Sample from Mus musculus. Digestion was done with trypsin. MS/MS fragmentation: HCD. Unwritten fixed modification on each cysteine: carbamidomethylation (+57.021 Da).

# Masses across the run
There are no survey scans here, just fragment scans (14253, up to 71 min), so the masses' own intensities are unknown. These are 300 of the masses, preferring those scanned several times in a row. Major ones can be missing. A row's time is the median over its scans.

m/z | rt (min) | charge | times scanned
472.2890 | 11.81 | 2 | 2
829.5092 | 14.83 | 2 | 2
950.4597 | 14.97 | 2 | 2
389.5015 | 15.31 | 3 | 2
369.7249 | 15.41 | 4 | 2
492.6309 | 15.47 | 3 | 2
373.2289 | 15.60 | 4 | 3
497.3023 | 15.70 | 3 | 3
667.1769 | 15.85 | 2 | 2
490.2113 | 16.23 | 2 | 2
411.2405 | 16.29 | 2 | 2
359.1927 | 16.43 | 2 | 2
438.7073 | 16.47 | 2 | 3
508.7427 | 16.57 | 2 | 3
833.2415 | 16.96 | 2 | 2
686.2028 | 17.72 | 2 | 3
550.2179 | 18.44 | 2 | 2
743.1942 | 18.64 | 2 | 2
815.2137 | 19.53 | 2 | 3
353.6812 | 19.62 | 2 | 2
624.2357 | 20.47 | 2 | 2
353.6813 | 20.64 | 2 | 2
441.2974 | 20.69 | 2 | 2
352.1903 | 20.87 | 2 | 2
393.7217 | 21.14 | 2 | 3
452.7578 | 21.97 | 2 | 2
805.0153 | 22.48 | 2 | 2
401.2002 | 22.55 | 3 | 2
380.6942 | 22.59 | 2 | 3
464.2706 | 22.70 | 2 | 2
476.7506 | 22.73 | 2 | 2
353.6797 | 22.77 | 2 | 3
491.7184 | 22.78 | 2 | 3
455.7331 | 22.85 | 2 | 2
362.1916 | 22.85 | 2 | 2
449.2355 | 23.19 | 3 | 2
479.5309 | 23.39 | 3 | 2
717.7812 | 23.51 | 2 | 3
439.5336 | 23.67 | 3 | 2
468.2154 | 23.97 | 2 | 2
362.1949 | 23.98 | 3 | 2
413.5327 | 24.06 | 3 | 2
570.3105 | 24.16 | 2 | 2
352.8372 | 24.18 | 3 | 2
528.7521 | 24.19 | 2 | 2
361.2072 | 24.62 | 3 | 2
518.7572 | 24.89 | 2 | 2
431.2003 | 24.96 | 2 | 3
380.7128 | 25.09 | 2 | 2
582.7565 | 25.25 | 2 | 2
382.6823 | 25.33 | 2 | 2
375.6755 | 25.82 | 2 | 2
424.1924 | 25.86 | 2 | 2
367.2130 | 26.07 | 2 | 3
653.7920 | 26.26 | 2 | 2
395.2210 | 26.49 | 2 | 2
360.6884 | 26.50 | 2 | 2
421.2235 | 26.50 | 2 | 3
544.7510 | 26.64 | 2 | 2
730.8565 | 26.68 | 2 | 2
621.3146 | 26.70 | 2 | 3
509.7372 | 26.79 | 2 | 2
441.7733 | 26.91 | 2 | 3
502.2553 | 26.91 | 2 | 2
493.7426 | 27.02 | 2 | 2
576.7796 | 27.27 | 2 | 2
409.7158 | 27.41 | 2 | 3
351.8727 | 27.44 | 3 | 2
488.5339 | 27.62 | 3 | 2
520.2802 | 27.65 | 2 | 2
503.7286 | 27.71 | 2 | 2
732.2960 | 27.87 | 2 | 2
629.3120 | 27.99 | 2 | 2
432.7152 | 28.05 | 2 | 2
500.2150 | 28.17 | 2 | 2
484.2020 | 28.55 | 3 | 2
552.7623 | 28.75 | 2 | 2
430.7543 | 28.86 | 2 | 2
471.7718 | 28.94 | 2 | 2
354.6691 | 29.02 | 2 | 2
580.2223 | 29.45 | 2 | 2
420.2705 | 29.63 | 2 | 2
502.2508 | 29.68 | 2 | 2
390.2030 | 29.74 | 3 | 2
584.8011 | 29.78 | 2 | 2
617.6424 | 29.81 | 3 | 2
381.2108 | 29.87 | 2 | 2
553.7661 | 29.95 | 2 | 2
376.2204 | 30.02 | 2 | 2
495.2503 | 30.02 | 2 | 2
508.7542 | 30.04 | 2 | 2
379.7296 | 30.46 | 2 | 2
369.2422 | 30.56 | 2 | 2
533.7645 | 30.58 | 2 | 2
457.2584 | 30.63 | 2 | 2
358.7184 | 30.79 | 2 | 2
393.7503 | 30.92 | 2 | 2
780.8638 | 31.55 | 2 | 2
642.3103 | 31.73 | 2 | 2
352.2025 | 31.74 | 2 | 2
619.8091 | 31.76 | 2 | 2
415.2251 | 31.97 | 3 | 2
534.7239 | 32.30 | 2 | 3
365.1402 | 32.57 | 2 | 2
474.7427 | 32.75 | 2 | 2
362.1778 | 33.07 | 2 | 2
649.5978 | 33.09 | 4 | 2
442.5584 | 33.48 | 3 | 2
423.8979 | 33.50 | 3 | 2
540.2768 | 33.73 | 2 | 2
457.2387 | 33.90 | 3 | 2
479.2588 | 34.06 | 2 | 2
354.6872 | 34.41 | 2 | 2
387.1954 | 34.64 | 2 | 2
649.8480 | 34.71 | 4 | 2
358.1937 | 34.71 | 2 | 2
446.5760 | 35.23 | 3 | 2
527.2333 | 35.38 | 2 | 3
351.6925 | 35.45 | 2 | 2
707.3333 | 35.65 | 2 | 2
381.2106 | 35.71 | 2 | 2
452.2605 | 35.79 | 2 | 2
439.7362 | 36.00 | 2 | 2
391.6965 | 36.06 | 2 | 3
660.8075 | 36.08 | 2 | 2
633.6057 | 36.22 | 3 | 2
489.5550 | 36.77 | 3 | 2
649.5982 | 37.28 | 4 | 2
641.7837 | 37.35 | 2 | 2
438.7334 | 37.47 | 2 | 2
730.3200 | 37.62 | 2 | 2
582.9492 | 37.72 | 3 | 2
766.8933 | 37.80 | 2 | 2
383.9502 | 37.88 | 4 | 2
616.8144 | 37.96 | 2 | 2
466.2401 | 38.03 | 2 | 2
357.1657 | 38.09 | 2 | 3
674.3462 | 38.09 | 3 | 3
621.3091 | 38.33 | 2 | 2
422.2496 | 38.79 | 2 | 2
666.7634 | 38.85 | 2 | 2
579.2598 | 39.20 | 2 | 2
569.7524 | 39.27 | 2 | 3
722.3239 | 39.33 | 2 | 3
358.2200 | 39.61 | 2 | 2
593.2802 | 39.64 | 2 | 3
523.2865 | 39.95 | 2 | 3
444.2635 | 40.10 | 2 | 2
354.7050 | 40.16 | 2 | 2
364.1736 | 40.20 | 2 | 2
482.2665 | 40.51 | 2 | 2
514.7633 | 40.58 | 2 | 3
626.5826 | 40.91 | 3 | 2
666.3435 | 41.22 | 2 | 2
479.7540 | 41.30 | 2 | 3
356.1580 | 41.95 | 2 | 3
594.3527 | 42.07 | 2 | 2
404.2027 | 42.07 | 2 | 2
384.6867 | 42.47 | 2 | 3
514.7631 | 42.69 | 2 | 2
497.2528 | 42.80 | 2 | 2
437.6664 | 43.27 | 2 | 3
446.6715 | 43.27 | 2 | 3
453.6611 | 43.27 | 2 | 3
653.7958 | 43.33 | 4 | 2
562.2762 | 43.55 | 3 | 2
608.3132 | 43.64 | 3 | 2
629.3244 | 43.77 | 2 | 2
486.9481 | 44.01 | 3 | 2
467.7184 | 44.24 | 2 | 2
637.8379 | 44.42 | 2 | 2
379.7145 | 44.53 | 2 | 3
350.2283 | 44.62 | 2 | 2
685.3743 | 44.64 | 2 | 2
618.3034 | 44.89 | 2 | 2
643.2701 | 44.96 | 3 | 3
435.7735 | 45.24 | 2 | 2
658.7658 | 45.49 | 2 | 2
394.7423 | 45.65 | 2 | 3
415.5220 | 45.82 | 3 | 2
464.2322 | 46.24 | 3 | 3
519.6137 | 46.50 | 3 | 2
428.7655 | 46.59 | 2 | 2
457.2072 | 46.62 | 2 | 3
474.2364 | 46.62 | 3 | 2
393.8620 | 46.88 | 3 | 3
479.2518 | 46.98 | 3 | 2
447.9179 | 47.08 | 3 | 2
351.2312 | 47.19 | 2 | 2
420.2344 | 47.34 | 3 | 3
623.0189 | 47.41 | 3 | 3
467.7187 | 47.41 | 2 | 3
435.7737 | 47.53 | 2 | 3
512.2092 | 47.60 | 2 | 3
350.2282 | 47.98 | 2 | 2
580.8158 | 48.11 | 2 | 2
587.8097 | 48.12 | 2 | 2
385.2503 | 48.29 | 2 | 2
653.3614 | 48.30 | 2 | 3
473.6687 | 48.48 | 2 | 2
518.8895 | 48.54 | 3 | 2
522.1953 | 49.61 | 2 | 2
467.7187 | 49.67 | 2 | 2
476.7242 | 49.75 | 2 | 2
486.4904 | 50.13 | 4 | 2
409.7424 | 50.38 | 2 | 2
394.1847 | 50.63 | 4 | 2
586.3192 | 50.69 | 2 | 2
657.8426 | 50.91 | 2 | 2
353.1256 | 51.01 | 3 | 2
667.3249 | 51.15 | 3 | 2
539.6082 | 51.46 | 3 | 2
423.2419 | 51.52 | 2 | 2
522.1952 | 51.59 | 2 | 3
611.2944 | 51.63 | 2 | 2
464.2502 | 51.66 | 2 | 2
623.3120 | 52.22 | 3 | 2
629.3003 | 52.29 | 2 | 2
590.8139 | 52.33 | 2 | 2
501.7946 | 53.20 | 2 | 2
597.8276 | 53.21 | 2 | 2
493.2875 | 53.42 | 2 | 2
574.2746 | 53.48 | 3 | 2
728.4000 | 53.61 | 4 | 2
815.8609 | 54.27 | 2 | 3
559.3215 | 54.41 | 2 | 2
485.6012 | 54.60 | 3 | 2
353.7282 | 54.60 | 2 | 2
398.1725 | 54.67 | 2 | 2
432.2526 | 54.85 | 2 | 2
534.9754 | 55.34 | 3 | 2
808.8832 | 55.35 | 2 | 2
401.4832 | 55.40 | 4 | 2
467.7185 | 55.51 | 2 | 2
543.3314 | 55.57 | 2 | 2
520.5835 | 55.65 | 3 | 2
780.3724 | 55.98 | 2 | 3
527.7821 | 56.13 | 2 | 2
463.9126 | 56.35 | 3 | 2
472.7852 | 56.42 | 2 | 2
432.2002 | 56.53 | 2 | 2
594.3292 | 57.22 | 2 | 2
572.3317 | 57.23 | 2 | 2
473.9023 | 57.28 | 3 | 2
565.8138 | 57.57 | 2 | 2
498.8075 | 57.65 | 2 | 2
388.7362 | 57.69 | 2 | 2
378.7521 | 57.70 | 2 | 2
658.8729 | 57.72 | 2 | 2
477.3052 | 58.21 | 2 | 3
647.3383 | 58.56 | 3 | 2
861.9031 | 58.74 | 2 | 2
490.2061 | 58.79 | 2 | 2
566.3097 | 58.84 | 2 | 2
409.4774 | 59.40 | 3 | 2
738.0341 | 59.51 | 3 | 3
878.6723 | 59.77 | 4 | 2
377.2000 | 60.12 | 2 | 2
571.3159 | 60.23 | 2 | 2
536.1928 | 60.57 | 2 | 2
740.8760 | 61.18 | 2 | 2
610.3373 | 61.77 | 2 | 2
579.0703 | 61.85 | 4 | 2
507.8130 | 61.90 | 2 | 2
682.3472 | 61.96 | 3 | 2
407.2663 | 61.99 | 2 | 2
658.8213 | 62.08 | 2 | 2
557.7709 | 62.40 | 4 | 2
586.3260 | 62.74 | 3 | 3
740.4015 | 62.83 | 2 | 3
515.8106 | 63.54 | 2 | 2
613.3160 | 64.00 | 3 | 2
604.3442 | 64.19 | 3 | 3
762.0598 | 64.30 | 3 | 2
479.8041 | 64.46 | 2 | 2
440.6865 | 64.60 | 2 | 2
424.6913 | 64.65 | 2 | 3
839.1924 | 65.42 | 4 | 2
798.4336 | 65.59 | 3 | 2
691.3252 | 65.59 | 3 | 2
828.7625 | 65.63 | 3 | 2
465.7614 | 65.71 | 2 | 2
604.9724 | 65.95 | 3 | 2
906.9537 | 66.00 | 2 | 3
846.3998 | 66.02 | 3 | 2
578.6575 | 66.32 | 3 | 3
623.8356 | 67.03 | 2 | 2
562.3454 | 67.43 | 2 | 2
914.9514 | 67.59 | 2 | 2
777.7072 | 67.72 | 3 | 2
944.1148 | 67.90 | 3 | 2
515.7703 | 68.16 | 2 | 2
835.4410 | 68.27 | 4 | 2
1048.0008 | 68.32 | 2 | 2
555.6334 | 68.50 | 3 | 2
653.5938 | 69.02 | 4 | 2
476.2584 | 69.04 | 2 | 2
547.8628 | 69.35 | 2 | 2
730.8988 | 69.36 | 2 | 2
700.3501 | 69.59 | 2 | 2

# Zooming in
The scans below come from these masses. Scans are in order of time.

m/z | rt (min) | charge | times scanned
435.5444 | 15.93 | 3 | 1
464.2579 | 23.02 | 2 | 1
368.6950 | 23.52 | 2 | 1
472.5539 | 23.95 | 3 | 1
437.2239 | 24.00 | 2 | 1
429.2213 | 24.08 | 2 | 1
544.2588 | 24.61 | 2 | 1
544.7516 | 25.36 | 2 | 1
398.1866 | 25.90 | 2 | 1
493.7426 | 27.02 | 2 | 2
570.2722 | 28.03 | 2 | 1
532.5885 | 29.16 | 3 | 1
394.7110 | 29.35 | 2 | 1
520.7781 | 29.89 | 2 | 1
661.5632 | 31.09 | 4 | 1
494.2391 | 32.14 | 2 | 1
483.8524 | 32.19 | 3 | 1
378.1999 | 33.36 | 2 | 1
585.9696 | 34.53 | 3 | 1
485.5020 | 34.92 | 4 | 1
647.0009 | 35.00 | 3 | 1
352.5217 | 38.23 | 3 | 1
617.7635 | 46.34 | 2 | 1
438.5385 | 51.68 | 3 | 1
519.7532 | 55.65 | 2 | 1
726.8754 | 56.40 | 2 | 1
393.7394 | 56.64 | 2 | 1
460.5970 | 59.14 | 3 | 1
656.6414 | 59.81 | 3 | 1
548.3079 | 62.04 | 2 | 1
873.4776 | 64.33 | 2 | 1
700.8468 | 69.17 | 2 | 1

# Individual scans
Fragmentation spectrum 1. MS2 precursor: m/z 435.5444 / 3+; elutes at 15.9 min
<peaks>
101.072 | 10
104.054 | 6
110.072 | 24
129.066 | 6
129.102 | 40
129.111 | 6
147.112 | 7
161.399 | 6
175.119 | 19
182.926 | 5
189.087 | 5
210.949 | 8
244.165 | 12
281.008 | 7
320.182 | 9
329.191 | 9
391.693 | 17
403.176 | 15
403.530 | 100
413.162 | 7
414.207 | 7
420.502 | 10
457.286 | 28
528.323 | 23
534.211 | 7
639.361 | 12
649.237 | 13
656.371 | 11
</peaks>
ID: KCNMDQAGRPK (99%)
Peak assignments: imm. Q 101.072 | imm. M 104.054 | y1-H2O 129.102 | y1 147.112 | y2 244.165 | y6-NH3++ 320.182 | b3 403.176 | y4 457.286 | y5 528.323 | b4 534.211 | y6-NH3 639.361 | b5 649.237 | y6 656.371

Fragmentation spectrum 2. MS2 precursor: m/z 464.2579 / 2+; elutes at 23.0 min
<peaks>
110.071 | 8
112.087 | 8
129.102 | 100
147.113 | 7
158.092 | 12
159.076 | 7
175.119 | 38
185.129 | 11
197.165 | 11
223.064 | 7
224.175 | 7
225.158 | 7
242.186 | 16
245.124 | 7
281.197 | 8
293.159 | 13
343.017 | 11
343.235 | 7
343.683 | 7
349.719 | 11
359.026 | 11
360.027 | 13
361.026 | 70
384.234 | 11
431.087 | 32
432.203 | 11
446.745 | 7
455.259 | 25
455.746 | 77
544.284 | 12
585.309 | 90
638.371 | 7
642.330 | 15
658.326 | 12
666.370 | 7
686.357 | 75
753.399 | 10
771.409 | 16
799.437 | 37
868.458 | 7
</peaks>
ID: RLNPNASR (99%)
Peak assignments: imm. R-NH3 112.087 | y1-NH3 158.092 | y1 175.119 | y2-NH3 245.124 | b3 384.234 | prec-H2O++ 455.259 | prec-NH3++ 455.746 | y5 544.284 | a6 638.371 | y6 658.326 | b6 666.370 | b7 753.399 | y7 771.409
Further peaks fit a co-eluting peptide: KLTPQGQR, charge 2, m/z 464.27; its peaks: b2 242.186 | b3 343.235 | y5 585.309 | y6 686.357 | y7 799.437

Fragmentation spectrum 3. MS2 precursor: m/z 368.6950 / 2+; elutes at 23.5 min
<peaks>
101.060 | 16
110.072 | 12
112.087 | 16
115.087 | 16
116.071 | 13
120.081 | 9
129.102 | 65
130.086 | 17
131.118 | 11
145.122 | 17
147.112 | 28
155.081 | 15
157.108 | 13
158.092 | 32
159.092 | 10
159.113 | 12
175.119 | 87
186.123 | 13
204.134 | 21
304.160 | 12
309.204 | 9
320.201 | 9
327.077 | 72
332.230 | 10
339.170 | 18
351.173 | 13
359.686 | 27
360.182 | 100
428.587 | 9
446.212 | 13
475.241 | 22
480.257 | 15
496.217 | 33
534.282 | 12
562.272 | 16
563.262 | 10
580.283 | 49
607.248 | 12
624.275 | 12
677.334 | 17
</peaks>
ID: RGGFGSR (98%)
Peak assignments: imm. R-NH3 112.087 | imm. F 120.081 | y1-H2O 157.108 | y1-NH3 158.092 | y1 175.119 | prec-H2O++ 359.686 | prec-NH3++ 360.182 | b5 475.241 | a6 534.282 | b6 562.272 | y6-NH3 563.262 | y6 580.283

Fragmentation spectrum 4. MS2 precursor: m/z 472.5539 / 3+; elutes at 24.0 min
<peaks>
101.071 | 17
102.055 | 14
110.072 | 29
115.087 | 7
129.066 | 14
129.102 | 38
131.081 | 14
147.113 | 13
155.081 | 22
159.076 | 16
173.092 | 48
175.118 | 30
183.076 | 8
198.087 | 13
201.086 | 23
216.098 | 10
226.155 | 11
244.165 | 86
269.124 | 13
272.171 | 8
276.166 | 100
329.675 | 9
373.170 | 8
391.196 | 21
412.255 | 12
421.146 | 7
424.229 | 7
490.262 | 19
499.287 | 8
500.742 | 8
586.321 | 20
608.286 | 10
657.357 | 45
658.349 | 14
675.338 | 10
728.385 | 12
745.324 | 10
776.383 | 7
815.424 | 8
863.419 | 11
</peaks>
ID: AENTHSTGQVDTR (99%)
Peak assignments: imm. Q 101.071 | imm. E 102.055 | imm. H 110.072 | TG-CO internal 131.081 | TG internal 159.076 | a2 173.092 | y1 175.118 | b2-H2O 183.076 | NT-H2O internal 198.087 | b2 201.086 | NT internal 216.098 | y2 276.166 | y3 391.196 | y4 490.262 | y9++ 500.742 | y11++ 608.286 | y6 675.338 | y7 776.383 | y8 863.419

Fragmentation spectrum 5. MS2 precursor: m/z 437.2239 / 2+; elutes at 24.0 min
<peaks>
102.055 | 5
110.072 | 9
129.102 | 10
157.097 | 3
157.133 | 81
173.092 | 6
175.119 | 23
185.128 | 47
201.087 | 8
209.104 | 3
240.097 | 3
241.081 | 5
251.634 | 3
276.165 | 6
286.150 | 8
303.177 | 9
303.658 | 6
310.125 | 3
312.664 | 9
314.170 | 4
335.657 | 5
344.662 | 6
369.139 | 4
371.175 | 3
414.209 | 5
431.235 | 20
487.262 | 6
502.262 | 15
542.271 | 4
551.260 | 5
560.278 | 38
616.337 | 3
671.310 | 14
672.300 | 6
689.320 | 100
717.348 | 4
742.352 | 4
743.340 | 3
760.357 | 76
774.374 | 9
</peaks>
ID: LAEEQQR (99%)
Peak assignments: imm. E 102.055 | a2 157.133 | AE-CO internal 173.092 | y1 175.119 | b2 185.128 | AE internal 201.087 | y2-NH3 286.150 | y2 303.177 | b3 314.170 | y3-NH3 414.209 | y3 431.235 | y4-H2O 542.271 | y4 560.278 | y5-H2O 671.310 | y5-NH3 672.300 | y5 689.320 | y6-H2O 742.352 | y6 760.357

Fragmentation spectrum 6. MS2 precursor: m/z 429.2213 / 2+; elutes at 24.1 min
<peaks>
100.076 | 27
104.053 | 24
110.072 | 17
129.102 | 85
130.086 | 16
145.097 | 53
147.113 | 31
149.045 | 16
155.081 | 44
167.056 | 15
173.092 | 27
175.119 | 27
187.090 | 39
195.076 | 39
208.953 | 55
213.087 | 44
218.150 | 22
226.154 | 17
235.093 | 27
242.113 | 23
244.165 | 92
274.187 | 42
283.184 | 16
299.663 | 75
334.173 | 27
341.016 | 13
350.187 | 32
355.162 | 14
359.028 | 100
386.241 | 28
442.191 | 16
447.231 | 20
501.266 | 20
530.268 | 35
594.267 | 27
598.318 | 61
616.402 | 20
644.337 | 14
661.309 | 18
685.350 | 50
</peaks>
ID: ATSPDAAPK (99%)
Peak assignments: y1-H2O 129.102 | y1-NH3 130.086 | a2 145.097 | y1 147.113 | b2-H2O 155.081 | b2 173.092 | PD internal 213.087 | y2-H2O 226.154 | b3-H2O 242.113 | y2 244.165 | y6++ 299.663 | y7-H2O++ 334.173 | PDAA internal 355.162 | y4 386.241 | y5 501.266 | y6 598.318 | y7 685.350

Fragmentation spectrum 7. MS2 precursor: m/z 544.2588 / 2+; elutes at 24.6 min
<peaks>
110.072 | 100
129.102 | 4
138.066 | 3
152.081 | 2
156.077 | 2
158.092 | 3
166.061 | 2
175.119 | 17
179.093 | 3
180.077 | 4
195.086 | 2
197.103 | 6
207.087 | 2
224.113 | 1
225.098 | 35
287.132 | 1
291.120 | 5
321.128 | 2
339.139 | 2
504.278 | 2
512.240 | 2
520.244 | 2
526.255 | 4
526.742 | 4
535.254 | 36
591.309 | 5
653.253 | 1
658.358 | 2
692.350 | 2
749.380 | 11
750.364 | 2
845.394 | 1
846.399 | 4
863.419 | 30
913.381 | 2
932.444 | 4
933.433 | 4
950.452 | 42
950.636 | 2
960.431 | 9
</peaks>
ID: HSNGTSSLER (99%)
Peak assignments: imm. H 110.072 | y1-NH3 158.092 | y1 175.119 | a2 197.103 | b2-H2O 207.087 | b2 225.098 | y2-NH3 287.132 | b3-H2O 321.128 | b3 339.139 | y4 504.278 | prec-H2O++ 535.254 | y5 591.309 | y6 692.350 | y7 749.380 | y8-NH3 846.399 | y8 863.419 | y9-H2O 932.444 | y9-NH3 933.433 | y9 950.452

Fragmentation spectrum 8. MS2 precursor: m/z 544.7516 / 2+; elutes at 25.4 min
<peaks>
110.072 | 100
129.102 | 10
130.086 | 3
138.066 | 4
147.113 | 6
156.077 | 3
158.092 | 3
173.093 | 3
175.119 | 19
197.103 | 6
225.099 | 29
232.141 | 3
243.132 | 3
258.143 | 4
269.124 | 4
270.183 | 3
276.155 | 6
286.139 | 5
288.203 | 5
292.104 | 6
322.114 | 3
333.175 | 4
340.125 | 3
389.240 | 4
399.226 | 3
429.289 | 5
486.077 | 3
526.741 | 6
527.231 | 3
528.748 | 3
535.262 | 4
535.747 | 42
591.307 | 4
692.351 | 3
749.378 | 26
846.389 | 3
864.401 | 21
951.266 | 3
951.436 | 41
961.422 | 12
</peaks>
Against scan 7, this peptide measures about 0.99 Da heavier. Recurring here: scan 7's b2, y1, y5, y6 and y7. Shifted by that mass: that scan's b3 to 340.125, y8 to 864.401, y9 to 951.436.
ID: HSN(+0.98)GTSSLER (98%)
Peak assignments: imm. H 110.072 | y1-NH3 158.092 | y1 175.119 | a2 197.103 | b2 225.099 | LE internal 243.132 | b3-H2O 322.114 | b3 340.125 | prec-H2O++ 535.747 | y5 591.307 | y6 692.351 | y7 749.378 | y8-H2O 846.389 | y8 864.401 | y9 951.436

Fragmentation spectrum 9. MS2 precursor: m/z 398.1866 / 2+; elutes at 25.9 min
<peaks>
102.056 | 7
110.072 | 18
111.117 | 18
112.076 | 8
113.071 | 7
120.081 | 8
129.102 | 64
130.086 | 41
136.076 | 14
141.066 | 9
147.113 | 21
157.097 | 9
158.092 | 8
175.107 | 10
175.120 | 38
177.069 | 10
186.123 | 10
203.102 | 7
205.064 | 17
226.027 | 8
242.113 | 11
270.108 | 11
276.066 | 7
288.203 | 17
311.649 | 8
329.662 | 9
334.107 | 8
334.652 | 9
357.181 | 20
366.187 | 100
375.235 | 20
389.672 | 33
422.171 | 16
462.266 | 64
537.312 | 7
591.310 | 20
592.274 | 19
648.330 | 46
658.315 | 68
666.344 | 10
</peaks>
ID: M(+15.99)GESSLR (99%)
Peak assignments: imm. E 102.056 | b2-CH4SO 141.066 | y1-NH3 158.092 | y1 175.120 | a2 177.069 | b2 205.064 | b3-CH4SO 270.108 | y2 288.203 | b3 334.107 | prec-CH4SO++ 366.187 | y3 375.235 | prec-NH3++ 389.672 | y4 462.266 | y5 591.310 | y6 648.330

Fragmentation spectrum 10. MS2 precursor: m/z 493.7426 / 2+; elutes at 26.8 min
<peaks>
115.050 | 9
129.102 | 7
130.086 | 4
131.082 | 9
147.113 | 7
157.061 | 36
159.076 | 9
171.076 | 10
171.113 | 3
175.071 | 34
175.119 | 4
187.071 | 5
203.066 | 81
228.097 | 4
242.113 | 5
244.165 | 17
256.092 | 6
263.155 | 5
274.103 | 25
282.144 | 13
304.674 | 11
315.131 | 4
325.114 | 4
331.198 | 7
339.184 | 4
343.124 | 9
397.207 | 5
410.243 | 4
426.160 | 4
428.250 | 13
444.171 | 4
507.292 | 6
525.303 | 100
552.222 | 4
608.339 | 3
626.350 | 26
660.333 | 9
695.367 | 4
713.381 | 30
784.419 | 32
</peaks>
ID: SDASTPPSPK (99%)
Peak assignments: y1-H2O 129.102 | y1-NH3 130.086 | AS-CO internal 131.082 | y1 147.113 | AS internal 159.076 | a2 175.071 | DA internal 187.071 | b2 203.066 | y2 244.165 | b3-H2O 256.092 | y5++ 263.155 | b3 274.103 | PPS internal 282.144 | y6-H2O++ 304.674 | y3 331.198 | b4-H2O 343.124 | y4-H2O 410.243 | y4 428.250 | b5-H2O 444.171 | y5-H2O 507.292 | y5 525.303 | y6-H2O 608.339 | y6 626.350 | y7-H2O 695.367 | y7 713.381 | y8 784.419

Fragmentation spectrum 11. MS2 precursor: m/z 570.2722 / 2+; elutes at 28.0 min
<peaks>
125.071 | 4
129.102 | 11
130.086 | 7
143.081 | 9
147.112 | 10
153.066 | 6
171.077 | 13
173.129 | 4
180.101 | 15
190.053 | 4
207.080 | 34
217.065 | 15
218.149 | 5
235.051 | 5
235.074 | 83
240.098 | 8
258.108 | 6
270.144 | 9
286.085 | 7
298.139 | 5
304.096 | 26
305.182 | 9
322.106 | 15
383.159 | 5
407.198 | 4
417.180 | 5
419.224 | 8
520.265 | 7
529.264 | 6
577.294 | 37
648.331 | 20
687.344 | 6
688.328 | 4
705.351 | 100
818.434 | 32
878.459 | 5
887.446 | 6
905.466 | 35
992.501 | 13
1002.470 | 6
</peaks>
ID: M(+15.99)SSLGAGTNSAK (99%)
Peak assignments: y1-H2O 129.102 | y1-NH3 130.086 | y1 147.112 | b2-CH4SO 171.077 | a2 207.080 | b2-H2O 217.065 | y2 218.149 | b2 235.074 | b3-CH4SO 258.108 | b3-H2O 304.096 | y3 305.182 | b3 322.106 | b4-H2O 417.180 | y4 419.224 | y6 577.294 | y7 648.331 | y8-H2O 687.344 | y8-NH3 688.328 | y8 705.351 | y9 818.434 | y10 905.466 | y11 992.501

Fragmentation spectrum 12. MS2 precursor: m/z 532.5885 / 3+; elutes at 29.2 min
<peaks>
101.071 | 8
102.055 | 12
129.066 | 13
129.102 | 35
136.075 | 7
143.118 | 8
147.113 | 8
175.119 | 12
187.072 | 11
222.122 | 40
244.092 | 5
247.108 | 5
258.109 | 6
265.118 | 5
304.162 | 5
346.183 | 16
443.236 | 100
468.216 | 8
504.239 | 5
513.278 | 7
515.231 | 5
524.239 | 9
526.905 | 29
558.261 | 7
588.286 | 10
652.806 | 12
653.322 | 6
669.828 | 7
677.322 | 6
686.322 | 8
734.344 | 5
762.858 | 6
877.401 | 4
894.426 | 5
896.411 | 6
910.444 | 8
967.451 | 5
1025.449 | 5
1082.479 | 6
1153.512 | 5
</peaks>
ID: AGEVRPNGEGADPGGGR (99%)
Peak assignments: a2 101.071 | imm. E 102.055 | b2 129.066 | y1 175.119 | GE internal 187.072 | y5++ 222.122 | GEG internal 244.092 | b3 258.109 | y4 346.183 | y5 443.236 | b5 513.278 | prec-NH3+++ 526.905 | y6 558.261 | y14++ 669.828 | y8 686.322 | y15++ 734.344 | y16++ 762.858 | b9 910.444 | b10 967.451 | b12 1153.512

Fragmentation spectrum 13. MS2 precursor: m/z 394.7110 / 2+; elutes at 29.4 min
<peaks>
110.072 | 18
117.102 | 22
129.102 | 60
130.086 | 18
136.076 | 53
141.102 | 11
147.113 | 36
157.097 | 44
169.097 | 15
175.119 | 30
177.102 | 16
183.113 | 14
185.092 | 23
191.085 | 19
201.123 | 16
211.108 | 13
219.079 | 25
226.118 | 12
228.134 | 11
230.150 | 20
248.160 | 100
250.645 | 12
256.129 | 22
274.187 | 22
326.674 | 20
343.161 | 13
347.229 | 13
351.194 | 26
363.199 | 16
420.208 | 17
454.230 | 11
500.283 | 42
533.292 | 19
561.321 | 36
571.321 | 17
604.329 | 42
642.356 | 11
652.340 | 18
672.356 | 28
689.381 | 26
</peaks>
ID: SPALGDTK (99%)
Peak assignments: y1-H2O 129.102 | y1-NH3 130.086 | y1 147.113 | a2 157.097 | b2 185.092 | a3 228.134 | y2-H2O 230.150 | y2 248.160 | b3 256.129 | y7++ 351.194 | y4 420.208 | PALGD internal 454.230 | y5 533.292 | y6 604.329
Further peaks fit a co-eluting peptide: VQDVVTK, charge 2, m/z 394.73; its peaks: b3 343.161 | y3 347.229 | y5 561.321 | y6 689.381

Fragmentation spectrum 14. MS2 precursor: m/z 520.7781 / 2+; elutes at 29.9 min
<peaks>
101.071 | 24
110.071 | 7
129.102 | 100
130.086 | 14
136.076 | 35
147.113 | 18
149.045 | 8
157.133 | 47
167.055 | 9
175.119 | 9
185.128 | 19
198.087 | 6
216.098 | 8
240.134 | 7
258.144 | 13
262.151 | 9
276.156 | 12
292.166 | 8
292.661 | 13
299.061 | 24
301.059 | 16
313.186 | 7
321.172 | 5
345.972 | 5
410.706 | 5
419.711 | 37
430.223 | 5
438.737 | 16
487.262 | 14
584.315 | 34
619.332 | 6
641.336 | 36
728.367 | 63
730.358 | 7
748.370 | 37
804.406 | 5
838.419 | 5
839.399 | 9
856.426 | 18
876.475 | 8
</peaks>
ID: ALQSGPPQSR (99%)
Peak assignments: imm. Q 101.071 | a2 157.133 | y1 175.119 | b2 185.128 | QS-H2O internal 198.087 | QS internal 216.098 | y2 262.151 | y5++ 292.661 | b3 313.186 | y6++ 321.172 | y8-H2O++ 419.711 | y4 487.262 | y5 584.315 | y6 641.336 | y7 728.367 | y8-H2O 838.419 | y8-NH3 839.399 | y8 856.426

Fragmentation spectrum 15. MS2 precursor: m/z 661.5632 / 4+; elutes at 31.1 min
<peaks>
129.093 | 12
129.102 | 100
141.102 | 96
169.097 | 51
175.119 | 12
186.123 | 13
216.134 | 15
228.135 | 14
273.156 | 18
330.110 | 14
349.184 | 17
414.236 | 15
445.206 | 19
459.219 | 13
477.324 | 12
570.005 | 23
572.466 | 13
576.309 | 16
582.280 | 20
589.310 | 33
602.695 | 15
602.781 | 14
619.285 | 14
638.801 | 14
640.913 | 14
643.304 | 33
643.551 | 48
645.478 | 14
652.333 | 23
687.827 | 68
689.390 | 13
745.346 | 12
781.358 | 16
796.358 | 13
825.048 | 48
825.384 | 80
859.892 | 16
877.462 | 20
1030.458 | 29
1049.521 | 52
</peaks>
ID: APPTSKPEDSAADPNHGSHSESVAPR isolated at M+2 (90%)
Peak assignments: a2 141.102 | b2 169.097 | y1 175.119 | b4-H2O 349.184 | PTSK internal 414.236 | y11++ 582.280 | y25++++ 643.304 | y25++++ isotope 643.551 | y13++ 687.827 | y14++ 745.346 | y24+++ 825.048 | y24+++ isotope 825.384 | y17++ 859.892 | y20++ 1030.458

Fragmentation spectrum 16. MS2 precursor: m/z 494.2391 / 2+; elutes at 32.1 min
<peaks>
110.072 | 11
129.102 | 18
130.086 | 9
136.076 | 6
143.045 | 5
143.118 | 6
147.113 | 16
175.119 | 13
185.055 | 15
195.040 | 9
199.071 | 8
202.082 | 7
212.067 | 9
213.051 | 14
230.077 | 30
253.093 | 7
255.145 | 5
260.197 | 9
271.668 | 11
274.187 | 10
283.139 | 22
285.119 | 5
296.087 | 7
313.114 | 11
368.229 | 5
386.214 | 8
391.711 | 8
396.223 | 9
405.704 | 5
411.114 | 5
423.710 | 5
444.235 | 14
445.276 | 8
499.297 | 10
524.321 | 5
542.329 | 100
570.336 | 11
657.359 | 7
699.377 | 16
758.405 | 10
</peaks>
ID: DNTDPGQLK (99%)
Peak assignments: y1-H2O 129.102 | y1-NH3 130.086 | y1 147.113 | a2 202.082 | b2-H2O 212.067 | b2-NH3 213.051 | b2 230.077 | y2 260.197 | y5++ 271.668 | PGQ internal 283.139 | b3-H2O 313.114 | PGQL internal 396.223 | y4 445.276 | y5 542.329 | y6 657.359 | y7 758.405

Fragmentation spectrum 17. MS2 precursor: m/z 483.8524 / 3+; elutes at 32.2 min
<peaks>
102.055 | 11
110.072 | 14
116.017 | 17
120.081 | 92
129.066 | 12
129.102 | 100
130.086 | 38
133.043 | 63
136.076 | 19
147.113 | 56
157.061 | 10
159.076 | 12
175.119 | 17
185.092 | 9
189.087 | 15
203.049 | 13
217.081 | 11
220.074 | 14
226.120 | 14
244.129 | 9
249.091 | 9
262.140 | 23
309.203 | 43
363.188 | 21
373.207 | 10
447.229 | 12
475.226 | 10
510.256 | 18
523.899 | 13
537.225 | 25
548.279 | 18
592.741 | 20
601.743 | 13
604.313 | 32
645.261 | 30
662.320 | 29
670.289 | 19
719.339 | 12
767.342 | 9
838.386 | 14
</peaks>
ID: CSECDKCFTDK (99%)
Peak assignments: imm. E 102.055 | imm. F 120.081 | y1-H2O 129.102 | y1-NH3 130.086 | a1 133.043 | y1 147.113 | SE-CO internal 189.087 | SE internal 217.081 | a2 220.074 | y2-H2O 244.129 | y2 262.140 | y3 363.188 | y4 510.256 | y8++ 537.225 | y9-H2O++ 592.741 | y9++ 601.743 | y10++ 645.261 | y5 670.289

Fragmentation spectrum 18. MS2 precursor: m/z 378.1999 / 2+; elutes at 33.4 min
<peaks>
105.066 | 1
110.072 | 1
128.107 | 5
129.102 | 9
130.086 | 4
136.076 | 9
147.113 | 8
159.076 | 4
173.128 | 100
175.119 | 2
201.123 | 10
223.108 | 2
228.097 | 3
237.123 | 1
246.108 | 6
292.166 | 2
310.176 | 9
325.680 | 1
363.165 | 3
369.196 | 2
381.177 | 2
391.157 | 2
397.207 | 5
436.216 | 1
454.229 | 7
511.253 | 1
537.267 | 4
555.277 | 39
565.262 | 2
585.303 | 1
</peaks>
ID: SITGSYK (99%)
Peak assignments: y1-H2O 129.102 | y1-NH3 130.086 | imm. Y 136.076 | y1 147.113 | TG internal 159.076 | a2 173.128 | b2 201.123 | TGS-H2O internal 228.097 | TGS internal 246.108 | y2-H2O 292.166 | y2 310.176 | y6-H2O++ 325.680 | prec-H2O++ 369.196 | y3 397.207 | y4-H2O 436.216 | y4 454.229 | y5-H2O 537.267 | y5 555.277

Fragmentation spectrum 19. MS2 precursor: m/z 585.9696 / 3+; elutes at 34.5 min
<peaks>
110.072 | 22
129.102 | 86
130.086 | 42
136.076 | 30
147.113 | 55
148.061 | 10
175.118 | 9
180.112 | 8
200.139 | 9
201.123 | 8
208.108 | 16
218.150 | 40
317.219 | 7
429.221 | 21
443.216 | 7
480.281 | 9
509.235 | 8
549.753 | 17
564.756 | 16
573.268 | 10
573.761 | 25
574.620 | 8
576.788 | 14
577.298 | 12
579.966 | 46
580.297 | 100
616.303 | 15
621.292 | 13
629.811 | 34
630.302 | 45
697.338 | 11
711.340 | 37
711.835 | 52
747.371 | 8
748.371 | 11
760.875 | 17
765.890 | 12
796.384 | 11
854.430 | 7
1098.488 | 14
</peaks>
ID: QPAQRPSHCTIYVAK (90%)
Peak assignments: imm. H 110.072 | y1-H2O 129.102 | y1-NH3 130.086 | imm. Y 136.076 | y1 147.113 | y2-H2O 200.139 | y2-NH3 201.123 | b2-H2O 208.108 | y2 218.150 | y3 317.219 | b8-NH3++ 443.216 | y4 480.281 | b10-H2O++ 573.268 | b10-NH3++ 573.761 | prec-H2O+++ 579.966 | prec-NH3+++ 580.297 | b11-H2O++ 629.811 | b11-NH3++ 630.302 | b12-H2O++ 711.340 | b12-NH3++ 711.835 | b7-NH3 748.371 | b13-H2O++ 760.875 | y13++ 765.890 | b14-H2O++ 796.384 | y7 854.430

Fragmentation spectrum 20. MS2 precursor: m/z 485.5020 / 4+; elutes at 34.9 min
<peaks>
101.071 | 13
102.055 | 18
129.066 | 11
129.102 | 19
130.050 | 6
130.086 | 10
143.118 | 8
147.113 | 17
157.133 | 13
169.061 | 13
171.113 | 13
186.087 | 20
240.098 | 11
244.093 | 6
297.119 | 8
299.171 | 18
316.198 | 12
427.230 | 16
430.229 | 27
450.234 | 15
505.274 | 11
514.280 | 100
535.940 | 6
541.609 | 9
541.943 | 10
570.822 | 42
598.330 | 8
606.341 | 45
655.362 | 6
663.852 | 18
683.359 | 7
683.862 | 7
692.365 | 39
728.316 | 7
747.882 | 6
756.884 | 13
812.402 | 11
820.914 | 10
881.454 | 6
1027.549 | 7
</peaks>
ID: IGQQEGDAISERPKPGEK (99%)
Peak assignments: imm. Q 101.071 | imm. E 102.055 | y1-H2O 129.102 | y1-NH3 130.086 | a2 143.118 | y1 147.113 | b2 171.113 | GQ internal 186.087 | GDA internal 244.093 | b3 299.171 | b4 427.230 | y4 430.229 | y9-H2O++ 505.274 | y9++ 514.280 | y10++ 570.822 | y11++ 606.341 | y12++ 663.852 | y13-H2O++ 683.359 | y13-H2O++ isotope 683.862 | y13++ 692.365 | b7 728.316 | y14-H2O++ 747.882 | y14++ 756.884 | y15-NH3++ 812.402 | y15++ 820.914 | y9 1027.549

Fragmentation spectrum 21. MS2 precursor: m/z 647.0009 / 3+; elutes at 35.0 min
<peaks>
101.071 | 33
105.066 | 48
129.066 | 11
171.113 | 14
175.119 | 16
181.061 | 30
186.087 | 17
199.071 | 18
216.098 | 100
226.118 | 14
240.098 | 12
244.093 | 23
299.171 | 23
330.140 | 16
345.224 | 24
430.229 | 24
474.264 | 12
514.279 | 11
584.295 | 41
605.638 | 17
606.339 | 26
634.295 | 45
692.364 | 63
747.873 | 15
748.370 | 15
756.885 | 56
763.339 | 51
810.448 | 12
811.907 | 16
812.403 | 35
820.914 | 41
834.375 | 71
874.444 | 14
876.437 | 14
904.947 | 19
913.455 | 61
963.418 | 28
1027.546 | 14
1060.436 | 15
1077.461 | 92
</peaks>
The same neutral mass as scan 20, at another charge and at about the same time. Shared peaks include scan 20's b3, y4, y9, y9++, y11++, y13++, y14++ and y15++.
ID: IGQQEGDAISERPKPGEK (90%)
Peak assignments: imm. Q 101.071 | b2 171.113 | GQ internal 186.087 | GDA internal 244.093 | b3 299.171 | y4 430.229 | y9++ 514.279 | y11++ 606.339 | b12-NH3++ 634.295 | y13++ 692.364 | y14-H2O++ 747.873 | y14-NH3++ 748.370 | y14++ 756.885 | y15-H2O++ 811.907 | y15-NH3++ 812.403 | y15++ 820.914 | y16-NH3++ 876.437 | y17-NH3++ 904.947 | y17++ 913.455 | y9 1027.546

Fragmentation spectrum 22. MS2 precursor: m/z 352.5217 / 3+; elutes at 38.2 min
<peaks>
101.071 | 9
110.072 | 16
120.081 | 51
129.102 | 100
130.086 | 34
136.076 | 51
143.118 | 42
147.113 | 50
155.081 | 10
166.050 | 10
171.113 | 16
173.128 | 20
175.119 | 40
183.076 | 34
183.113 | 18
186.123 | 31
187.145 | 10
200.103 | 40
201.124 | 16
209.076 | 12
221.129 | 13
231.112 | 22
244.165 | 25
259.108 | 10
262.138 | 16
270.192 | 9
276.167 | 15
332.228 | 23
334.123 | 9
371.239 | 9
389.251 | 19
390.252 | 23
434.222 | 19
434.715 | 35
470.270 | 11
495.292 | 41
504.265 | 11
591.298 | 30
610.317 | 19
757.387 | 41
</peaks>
ID: VAQFDYGKK (99%)
Peak assignments: imm. Q 101.071 | imm. F 120.081 | y1-H2O 129.102 | y1-NH3 130.086 | imm. Y 136.076 | a2 143.118 | y1 147.113 | b2 171.113 | GK internal 186.123 | AQ internal 200.103 | y3 332.228 | y7-H2O++ 434.222 | y7-NH3++ 434.715 | y4 495.292 | y5 610.317 | y6 757.387

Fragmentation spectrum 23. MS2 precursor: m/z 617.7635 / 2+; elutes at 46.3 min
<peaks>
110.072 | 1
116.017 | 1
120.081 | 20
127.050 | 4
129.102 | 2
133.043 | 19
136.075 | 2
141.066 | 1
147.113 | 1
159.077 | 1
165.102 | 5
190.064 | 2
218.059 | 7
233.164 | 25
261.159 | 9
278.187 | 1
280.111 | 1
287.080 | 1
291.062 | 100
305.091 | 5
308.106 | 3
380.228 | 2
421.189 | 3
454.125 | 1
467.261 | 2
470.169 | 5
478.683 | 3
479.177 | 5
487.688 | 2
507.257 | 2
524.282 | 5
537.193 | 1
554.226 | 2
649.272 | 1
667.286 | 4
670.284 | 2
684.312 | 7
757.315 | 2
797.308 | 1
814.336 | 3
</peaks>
ID: IFTCEYCNK (85%)
Peak assignments: imm. F 120.081 | y1-H2O 129.102 | imm. C(cam) 133.043 | imm. Y 136.075 | y1 147.113 | a2 233.164 | b2 261.159 | y3 421.189 | y7-H2O++ 478.683 | y7-NH3++ 479.177 | y7++ 487.688 | b6 814.336

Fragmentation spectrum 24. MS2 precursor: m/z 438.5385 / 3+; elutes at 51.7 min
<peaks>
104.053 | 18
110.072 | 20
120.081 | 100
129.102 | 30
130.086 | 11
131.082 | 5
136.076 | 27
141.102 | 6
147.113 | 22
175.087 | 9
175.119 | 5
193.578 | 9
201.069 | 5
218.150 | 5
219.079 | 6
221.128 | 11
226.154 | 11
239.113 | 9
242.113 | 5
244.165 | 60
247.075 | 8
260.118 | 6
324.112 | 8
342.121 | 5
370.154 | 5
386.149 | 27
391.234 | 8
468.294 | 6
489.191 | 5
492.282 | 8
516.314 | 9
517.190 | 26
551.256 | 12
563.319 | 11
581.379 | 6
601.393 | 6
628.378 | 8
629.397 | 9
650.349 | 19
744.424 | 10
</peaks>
ID: HTM(+15.99)MFSATFPK (85%); else HTMM(+15.99)FSATFPK (15%)
Same sequence; the site is what is uncertain.
Peak assignments (top candidate): imm. M 104.053 | imm. H 110.072 | imm. F 120.081 | y1-H2O 129.102 | y1-NH3 130.086 | y1 147.113 | b3++ 193.578 | y2-H2O 226.154 | b2 239.113 | y2 244.165 | b3 386.149 | y3 391.234 | a4 489.191 | y4 492.282 | b4 517.190 | y5 563.319 | y6 650.349

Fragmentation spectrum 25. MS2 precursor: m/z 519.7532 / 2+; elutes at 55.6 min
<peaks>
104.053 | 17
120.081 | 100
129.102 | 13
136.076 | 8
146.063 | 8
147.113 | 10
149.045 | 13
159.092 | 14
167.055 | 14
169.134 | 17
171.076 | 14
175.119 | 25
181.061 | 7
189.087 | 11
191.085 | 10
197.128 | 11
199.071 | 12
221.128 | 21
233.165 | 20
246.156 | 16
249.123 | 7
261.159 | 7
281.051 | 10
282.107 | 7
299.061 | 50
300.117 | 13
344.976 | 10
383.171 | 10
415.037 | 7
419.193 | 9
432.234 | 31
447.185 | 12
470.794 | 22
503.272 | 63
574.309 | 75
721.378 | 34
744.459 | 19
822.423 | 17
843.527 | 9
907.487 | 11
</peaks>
ID: ESTFAAWAR (99%)
Peak assignments: imm. F 120.081 | imm. W 159.092 | y1 175.119 | a2 189.087 | b2-H2O 199.071 | TF-CO internal 221.128 | y2 246.156 | TF internal 249.123 | b3-H2O 300.117 | y3 432.234 | b4-H2O 447.185 | y4 503.272 | y5 574.309 | y6 721.378 | y7 822.423

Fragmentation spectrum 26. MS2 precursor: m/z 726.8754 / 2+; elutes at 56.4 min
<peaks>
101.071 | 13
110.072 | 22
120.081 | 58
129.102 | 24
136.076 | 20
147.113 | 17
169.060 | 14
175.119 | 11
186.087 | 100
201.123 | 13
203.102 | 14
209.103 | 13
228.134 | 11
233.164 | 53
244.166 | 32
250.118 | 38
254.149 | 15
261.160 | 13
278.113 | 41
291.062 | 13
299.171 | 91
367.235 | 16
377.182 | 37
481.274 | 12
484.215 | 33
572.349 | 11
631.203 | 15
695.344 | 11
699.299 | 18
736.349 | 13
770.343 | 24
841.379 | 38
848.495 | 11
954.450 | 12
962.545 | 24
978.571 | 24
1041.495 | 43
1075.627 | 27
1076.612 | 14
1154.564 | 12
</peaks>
ID: ANLLSLAASQHSGPS (99%)
Peak assignments: imm. Q 101.071 | imm. H 110.072 | b2-NH3 169.060 | b2 186.087 | LS internal 201.123 | y2 203.102 | NL internal 228.134 | b3 299.171 | b5-H2O 481.274 | y5 484.215 | y7 699.299 | y8 770.343 | y9 841.379 | y11 1041.495

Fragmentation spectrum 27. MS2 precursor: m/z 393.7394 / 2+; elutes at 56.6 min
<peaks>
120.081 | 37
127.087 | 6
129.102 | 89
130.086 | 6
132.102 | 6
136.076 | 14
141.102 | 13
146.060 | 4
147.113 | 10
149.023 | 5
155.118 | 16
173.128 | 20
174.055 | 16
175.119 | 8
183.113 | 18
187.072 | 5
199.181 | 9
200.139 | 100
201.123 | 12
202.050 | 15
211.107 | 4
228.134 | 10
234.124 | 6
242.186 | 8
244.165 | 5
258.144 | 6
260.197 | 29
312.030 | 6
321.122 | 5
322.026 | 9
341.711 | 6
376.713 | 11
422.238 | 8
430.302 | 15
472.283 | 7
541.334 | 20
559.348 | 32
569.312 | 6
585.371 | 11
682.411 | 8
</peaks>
ID: LNEAVIK (60%)
Peak assignments: y1-H2O 129.102 | y1-NH3 130.086 | y1 147.113 | a2 200.139 | b2-NH3 211.107 | b2 228.134 | y2-H2O 242.186 | y2 260.197 | y4 430.302 | y5-H2O 541.334 | y5 559.348

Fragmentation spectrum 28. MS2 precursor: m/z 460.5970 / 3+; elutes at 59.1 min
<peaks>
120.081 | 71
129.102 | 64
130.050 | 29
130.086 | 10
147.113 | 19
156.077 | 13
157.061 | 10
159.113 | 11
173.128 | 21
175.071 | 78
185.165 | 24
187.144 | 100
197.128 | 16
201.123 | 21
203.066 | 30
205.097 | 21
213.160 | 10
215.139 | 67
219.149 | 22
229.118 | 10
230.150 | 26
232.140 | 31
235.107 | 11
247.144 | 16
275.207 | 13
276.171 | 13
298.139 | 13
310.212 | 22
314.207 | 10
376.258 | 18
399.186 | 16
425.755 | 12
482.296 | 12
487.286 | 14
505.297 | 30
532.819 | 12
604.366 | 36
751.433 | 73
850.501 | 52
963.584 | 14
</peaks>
ID: DSLTLVFVETKK (99%)
Peak assignments: imm. F 120.081 | y1-H2O 129.102 | y1-NH3 130.086 | y1 147.113 | SL-CO internal 173.128 | a2 175.071 | LV-CO internal 185.165 | LT-CO internal 187.144 | LT-H2O internal 197.128 | SL internal 201.123 | b2 203.066 | LV internal 213.160 | LT internal 215.139 | VF-CO internal 219.149 | VE internal 229.118 | TK internal 230.150 | VF internal 247.144 | y2 275.207 | b3-H2O 298.139 | TLV internal 314.207 | y3 376.258 | b4-H2O 399.186 | y7++ 425.755 | y8++ 482.296 | y4-H2O 487.286 | y4 505.297 | y9++ 532.819 | y5 604.366 | y6 751.433 | y7 850.501 | y8 963.584

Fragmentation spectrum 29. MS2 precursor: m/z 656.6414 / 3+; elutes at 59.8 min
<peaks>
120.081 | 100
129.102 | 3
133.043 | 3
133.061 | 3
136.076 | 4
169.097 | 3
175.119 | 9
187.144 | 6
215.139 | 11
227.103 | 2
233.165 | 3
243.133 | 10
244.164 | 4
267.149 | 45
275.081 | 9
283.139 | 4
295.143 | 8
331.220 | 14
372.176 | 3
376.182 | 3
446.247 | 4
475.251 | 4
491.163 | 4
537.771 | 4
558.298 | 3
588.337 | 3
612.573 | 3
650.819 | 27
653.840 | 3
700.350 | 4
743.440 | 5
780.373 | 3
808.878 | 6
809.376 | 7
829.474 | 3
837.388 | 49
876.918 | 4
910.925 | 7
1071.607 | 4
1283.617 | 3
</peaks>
ID: FFGGCVPEMALTPDDRR (99%)
Peak assignments: imm. F 120.081 | imm. C(cam) 133.043 | y1 175.119 | LT-CO internal 187.144 | LT internal 215.139 | PE internal 227.103 | a2 267.149 | GGC internal 275.081 | b2 295.143 | y2 331.220 | y3 446.247 | y9++ 537.771 | y11++ 650.819 | y12++ 700.350 | y13++ 780.373 | y14++ 808.878 | y14++ isotope 809.376 | y15++ 837.388 | y16++ 910.925

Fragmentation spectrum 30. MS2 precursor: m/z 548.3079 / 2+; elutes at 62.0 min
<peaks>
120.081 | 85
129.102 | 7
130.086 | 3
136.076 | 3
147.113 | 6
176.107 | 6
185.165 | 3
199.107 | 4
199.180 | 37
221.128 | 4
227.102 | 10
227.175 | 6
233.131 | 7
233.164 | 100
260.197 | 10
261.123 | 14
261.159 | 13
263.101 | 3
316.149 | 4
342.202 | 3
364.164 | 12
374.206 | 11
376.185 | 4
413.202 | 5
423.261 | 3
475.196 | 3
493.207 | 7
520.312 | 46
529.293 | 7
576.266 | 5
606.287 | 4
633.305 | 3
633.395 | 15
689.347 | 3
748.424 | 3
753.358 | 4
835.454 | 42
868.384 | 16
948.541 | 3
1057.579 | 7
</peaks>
ID: FISDIPYLK (99%)
Peak assignments: imm. F 120.081 | y1-H2O 129.102 | y1-NH3 130.086 | imm. Y 136.076 | y1 147.113 | a2 233.164 | y2 260.197 | PY internal 261.123 | b2 261.159 | ISD internal 316.149 | IPY internal 374.206 | SDIP internal 413.202 | y3 423.261 | y4 520.312 | y5 633.395 | y6 748.424 | y7 835.454 | y8 948.541

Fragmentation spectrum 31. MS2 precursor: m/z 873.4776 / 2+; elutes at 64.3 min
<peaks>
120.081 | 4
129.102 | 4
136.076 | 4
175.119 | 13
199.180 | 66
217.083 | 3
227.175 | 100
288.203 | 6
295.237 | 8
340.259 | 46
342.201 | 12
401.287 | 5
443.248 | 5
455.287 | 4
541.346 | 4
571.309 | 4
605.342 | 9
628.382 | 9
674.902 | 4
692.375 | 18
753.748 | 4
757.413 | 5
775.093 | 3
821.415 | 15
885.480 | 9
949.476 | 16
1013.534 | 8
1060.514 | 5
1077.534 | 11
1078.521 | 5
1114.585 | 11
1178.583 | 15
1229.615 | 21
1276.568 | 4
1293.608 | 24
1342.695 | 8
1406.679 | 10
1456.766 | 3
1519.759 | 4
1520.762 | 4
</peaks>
ID: LLLLDTQQESGM(+15.99)LLR (99%)
Peak assignments: y1 175.119 | a2 199.180 | DT internal 217.083 | b2 227.175 | y2 288.203 | b3 340.259 | LLD internal 342.201 | y3 401.287 | LLDT internal 443.248 | LLLD internal 455.287 | y5-CH4SO 541.346 | y5 605.342 | y6 692.375 | y7 821.415 | y8-CH4SO 885.480 | y8 949.476 | y9-CH4SO 1013.534 | y9-NH3 1060.514 | y9 1077.534 | y10-CH4SO 1114.585 | y10 1178.583 | y11-CH4SO 1229.615 | y11 1293.608 | y12-CH4SO 1342.695

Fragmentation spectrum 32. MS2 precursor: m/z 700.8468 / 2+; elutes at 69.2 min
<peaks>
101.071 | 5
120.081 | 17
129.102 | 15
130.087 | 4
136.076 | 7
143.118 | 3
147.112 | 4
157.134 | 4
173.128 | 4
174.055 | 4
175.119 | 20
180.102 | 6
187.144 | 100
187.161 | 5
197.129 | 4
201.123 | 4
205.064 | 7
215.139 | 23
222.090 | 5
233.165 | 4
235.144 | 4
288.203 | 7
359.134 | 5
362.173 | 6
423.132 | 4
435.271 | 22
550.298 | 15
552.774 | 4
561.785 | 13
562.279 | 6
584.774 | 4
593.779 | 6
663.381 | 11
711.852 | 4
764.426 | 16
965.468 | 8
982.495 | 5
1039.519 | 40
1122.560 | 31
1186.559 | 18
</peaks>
ID: TIM(+15.99)GW(+31.99)TLDFLR (90%)
Peak assignments: imm. F 120.081 | y1 175.119 | a2 187.144 | b2-H2O 197.129 | M(+15.99)G internal 205.064 | b2 215.139 | y2 288.203 | b3 362.173 | M(+15.99)GW(+31.99) internal 423.132 | y3 435.271 | y4 550.298 | y9-CH4SO++ 561.785 | y9-H2O++ 584.774 | y9++ 593.779 | y5 663.381 | y6 764.426 | y7-NH3 965.468 | y7 982.495 | y8 1039.519 | y9-CH4SO 1122.560 | y9 1186.559

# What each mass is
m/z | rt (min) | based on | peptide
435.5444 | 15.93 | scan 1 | KCNMDQAGRPK
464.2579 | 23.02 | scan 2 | RLNPNASR
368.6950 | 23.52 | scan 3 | RGGFGSR
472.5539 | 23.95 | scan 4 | AENTHSTGQVDTR
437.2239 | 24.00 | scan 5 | LAEEQQR
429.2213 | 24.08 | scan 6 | ATSPDAAPK
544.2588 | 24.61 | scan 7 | HSNGTSSLER
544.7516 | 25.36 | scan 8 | HSN(+0.98)GTSSLER
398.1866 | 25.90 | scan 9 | M(+15.99)GESSLR
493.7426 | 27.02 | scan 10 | SDASTPPSPK
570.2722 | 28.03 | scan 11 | M(+15.99)SSLGAGTNSAK
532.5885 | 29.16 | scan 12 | AGEVRPNGEGADPGGGR
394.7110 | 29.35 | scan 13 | SPALGDTK
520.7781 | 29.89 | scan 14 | ALQSGPPQSR
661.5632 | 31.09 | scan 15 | APPTSKPEDSAADPNHGSHSESVAPR isolated at M+2
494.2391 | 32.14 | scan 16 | DNTDPGQLK
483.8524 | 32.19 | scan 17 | CSECDKCFTDK
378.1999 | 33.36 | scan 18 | SITGSYK
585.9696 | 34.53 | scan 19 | QPAQRPSHCTIYVAK
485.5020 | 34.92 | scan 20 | IGQQEGDAISERPKPGEK
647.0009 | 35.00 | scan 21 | IGQQEGDAISERPKPGEK
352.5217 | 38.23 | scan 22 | VAQFDYGKK
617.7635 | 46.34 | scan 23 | IFTCEYCNK
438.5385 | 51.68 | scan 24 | HTM(+15.99)MFSATFPK (site uncertain)
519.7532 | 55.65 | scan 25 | ESTFAAWAR
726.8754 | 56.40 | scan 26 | ANLLSLAASQHSGPS
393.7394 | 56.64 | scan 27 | LNEAVIK (uncertain)
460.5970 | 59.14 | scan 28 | DSLTLVFVETKK
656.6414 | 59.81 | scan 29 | FFGGCVPEMALTPDDRR
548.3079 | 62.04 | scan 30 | FISDIPYLK
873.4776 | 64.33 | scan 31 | LLLLDTQQESGM(+15.99)LLR
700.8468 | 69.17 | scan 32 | TIM(+15.99)GW(+31.99)TLDFLR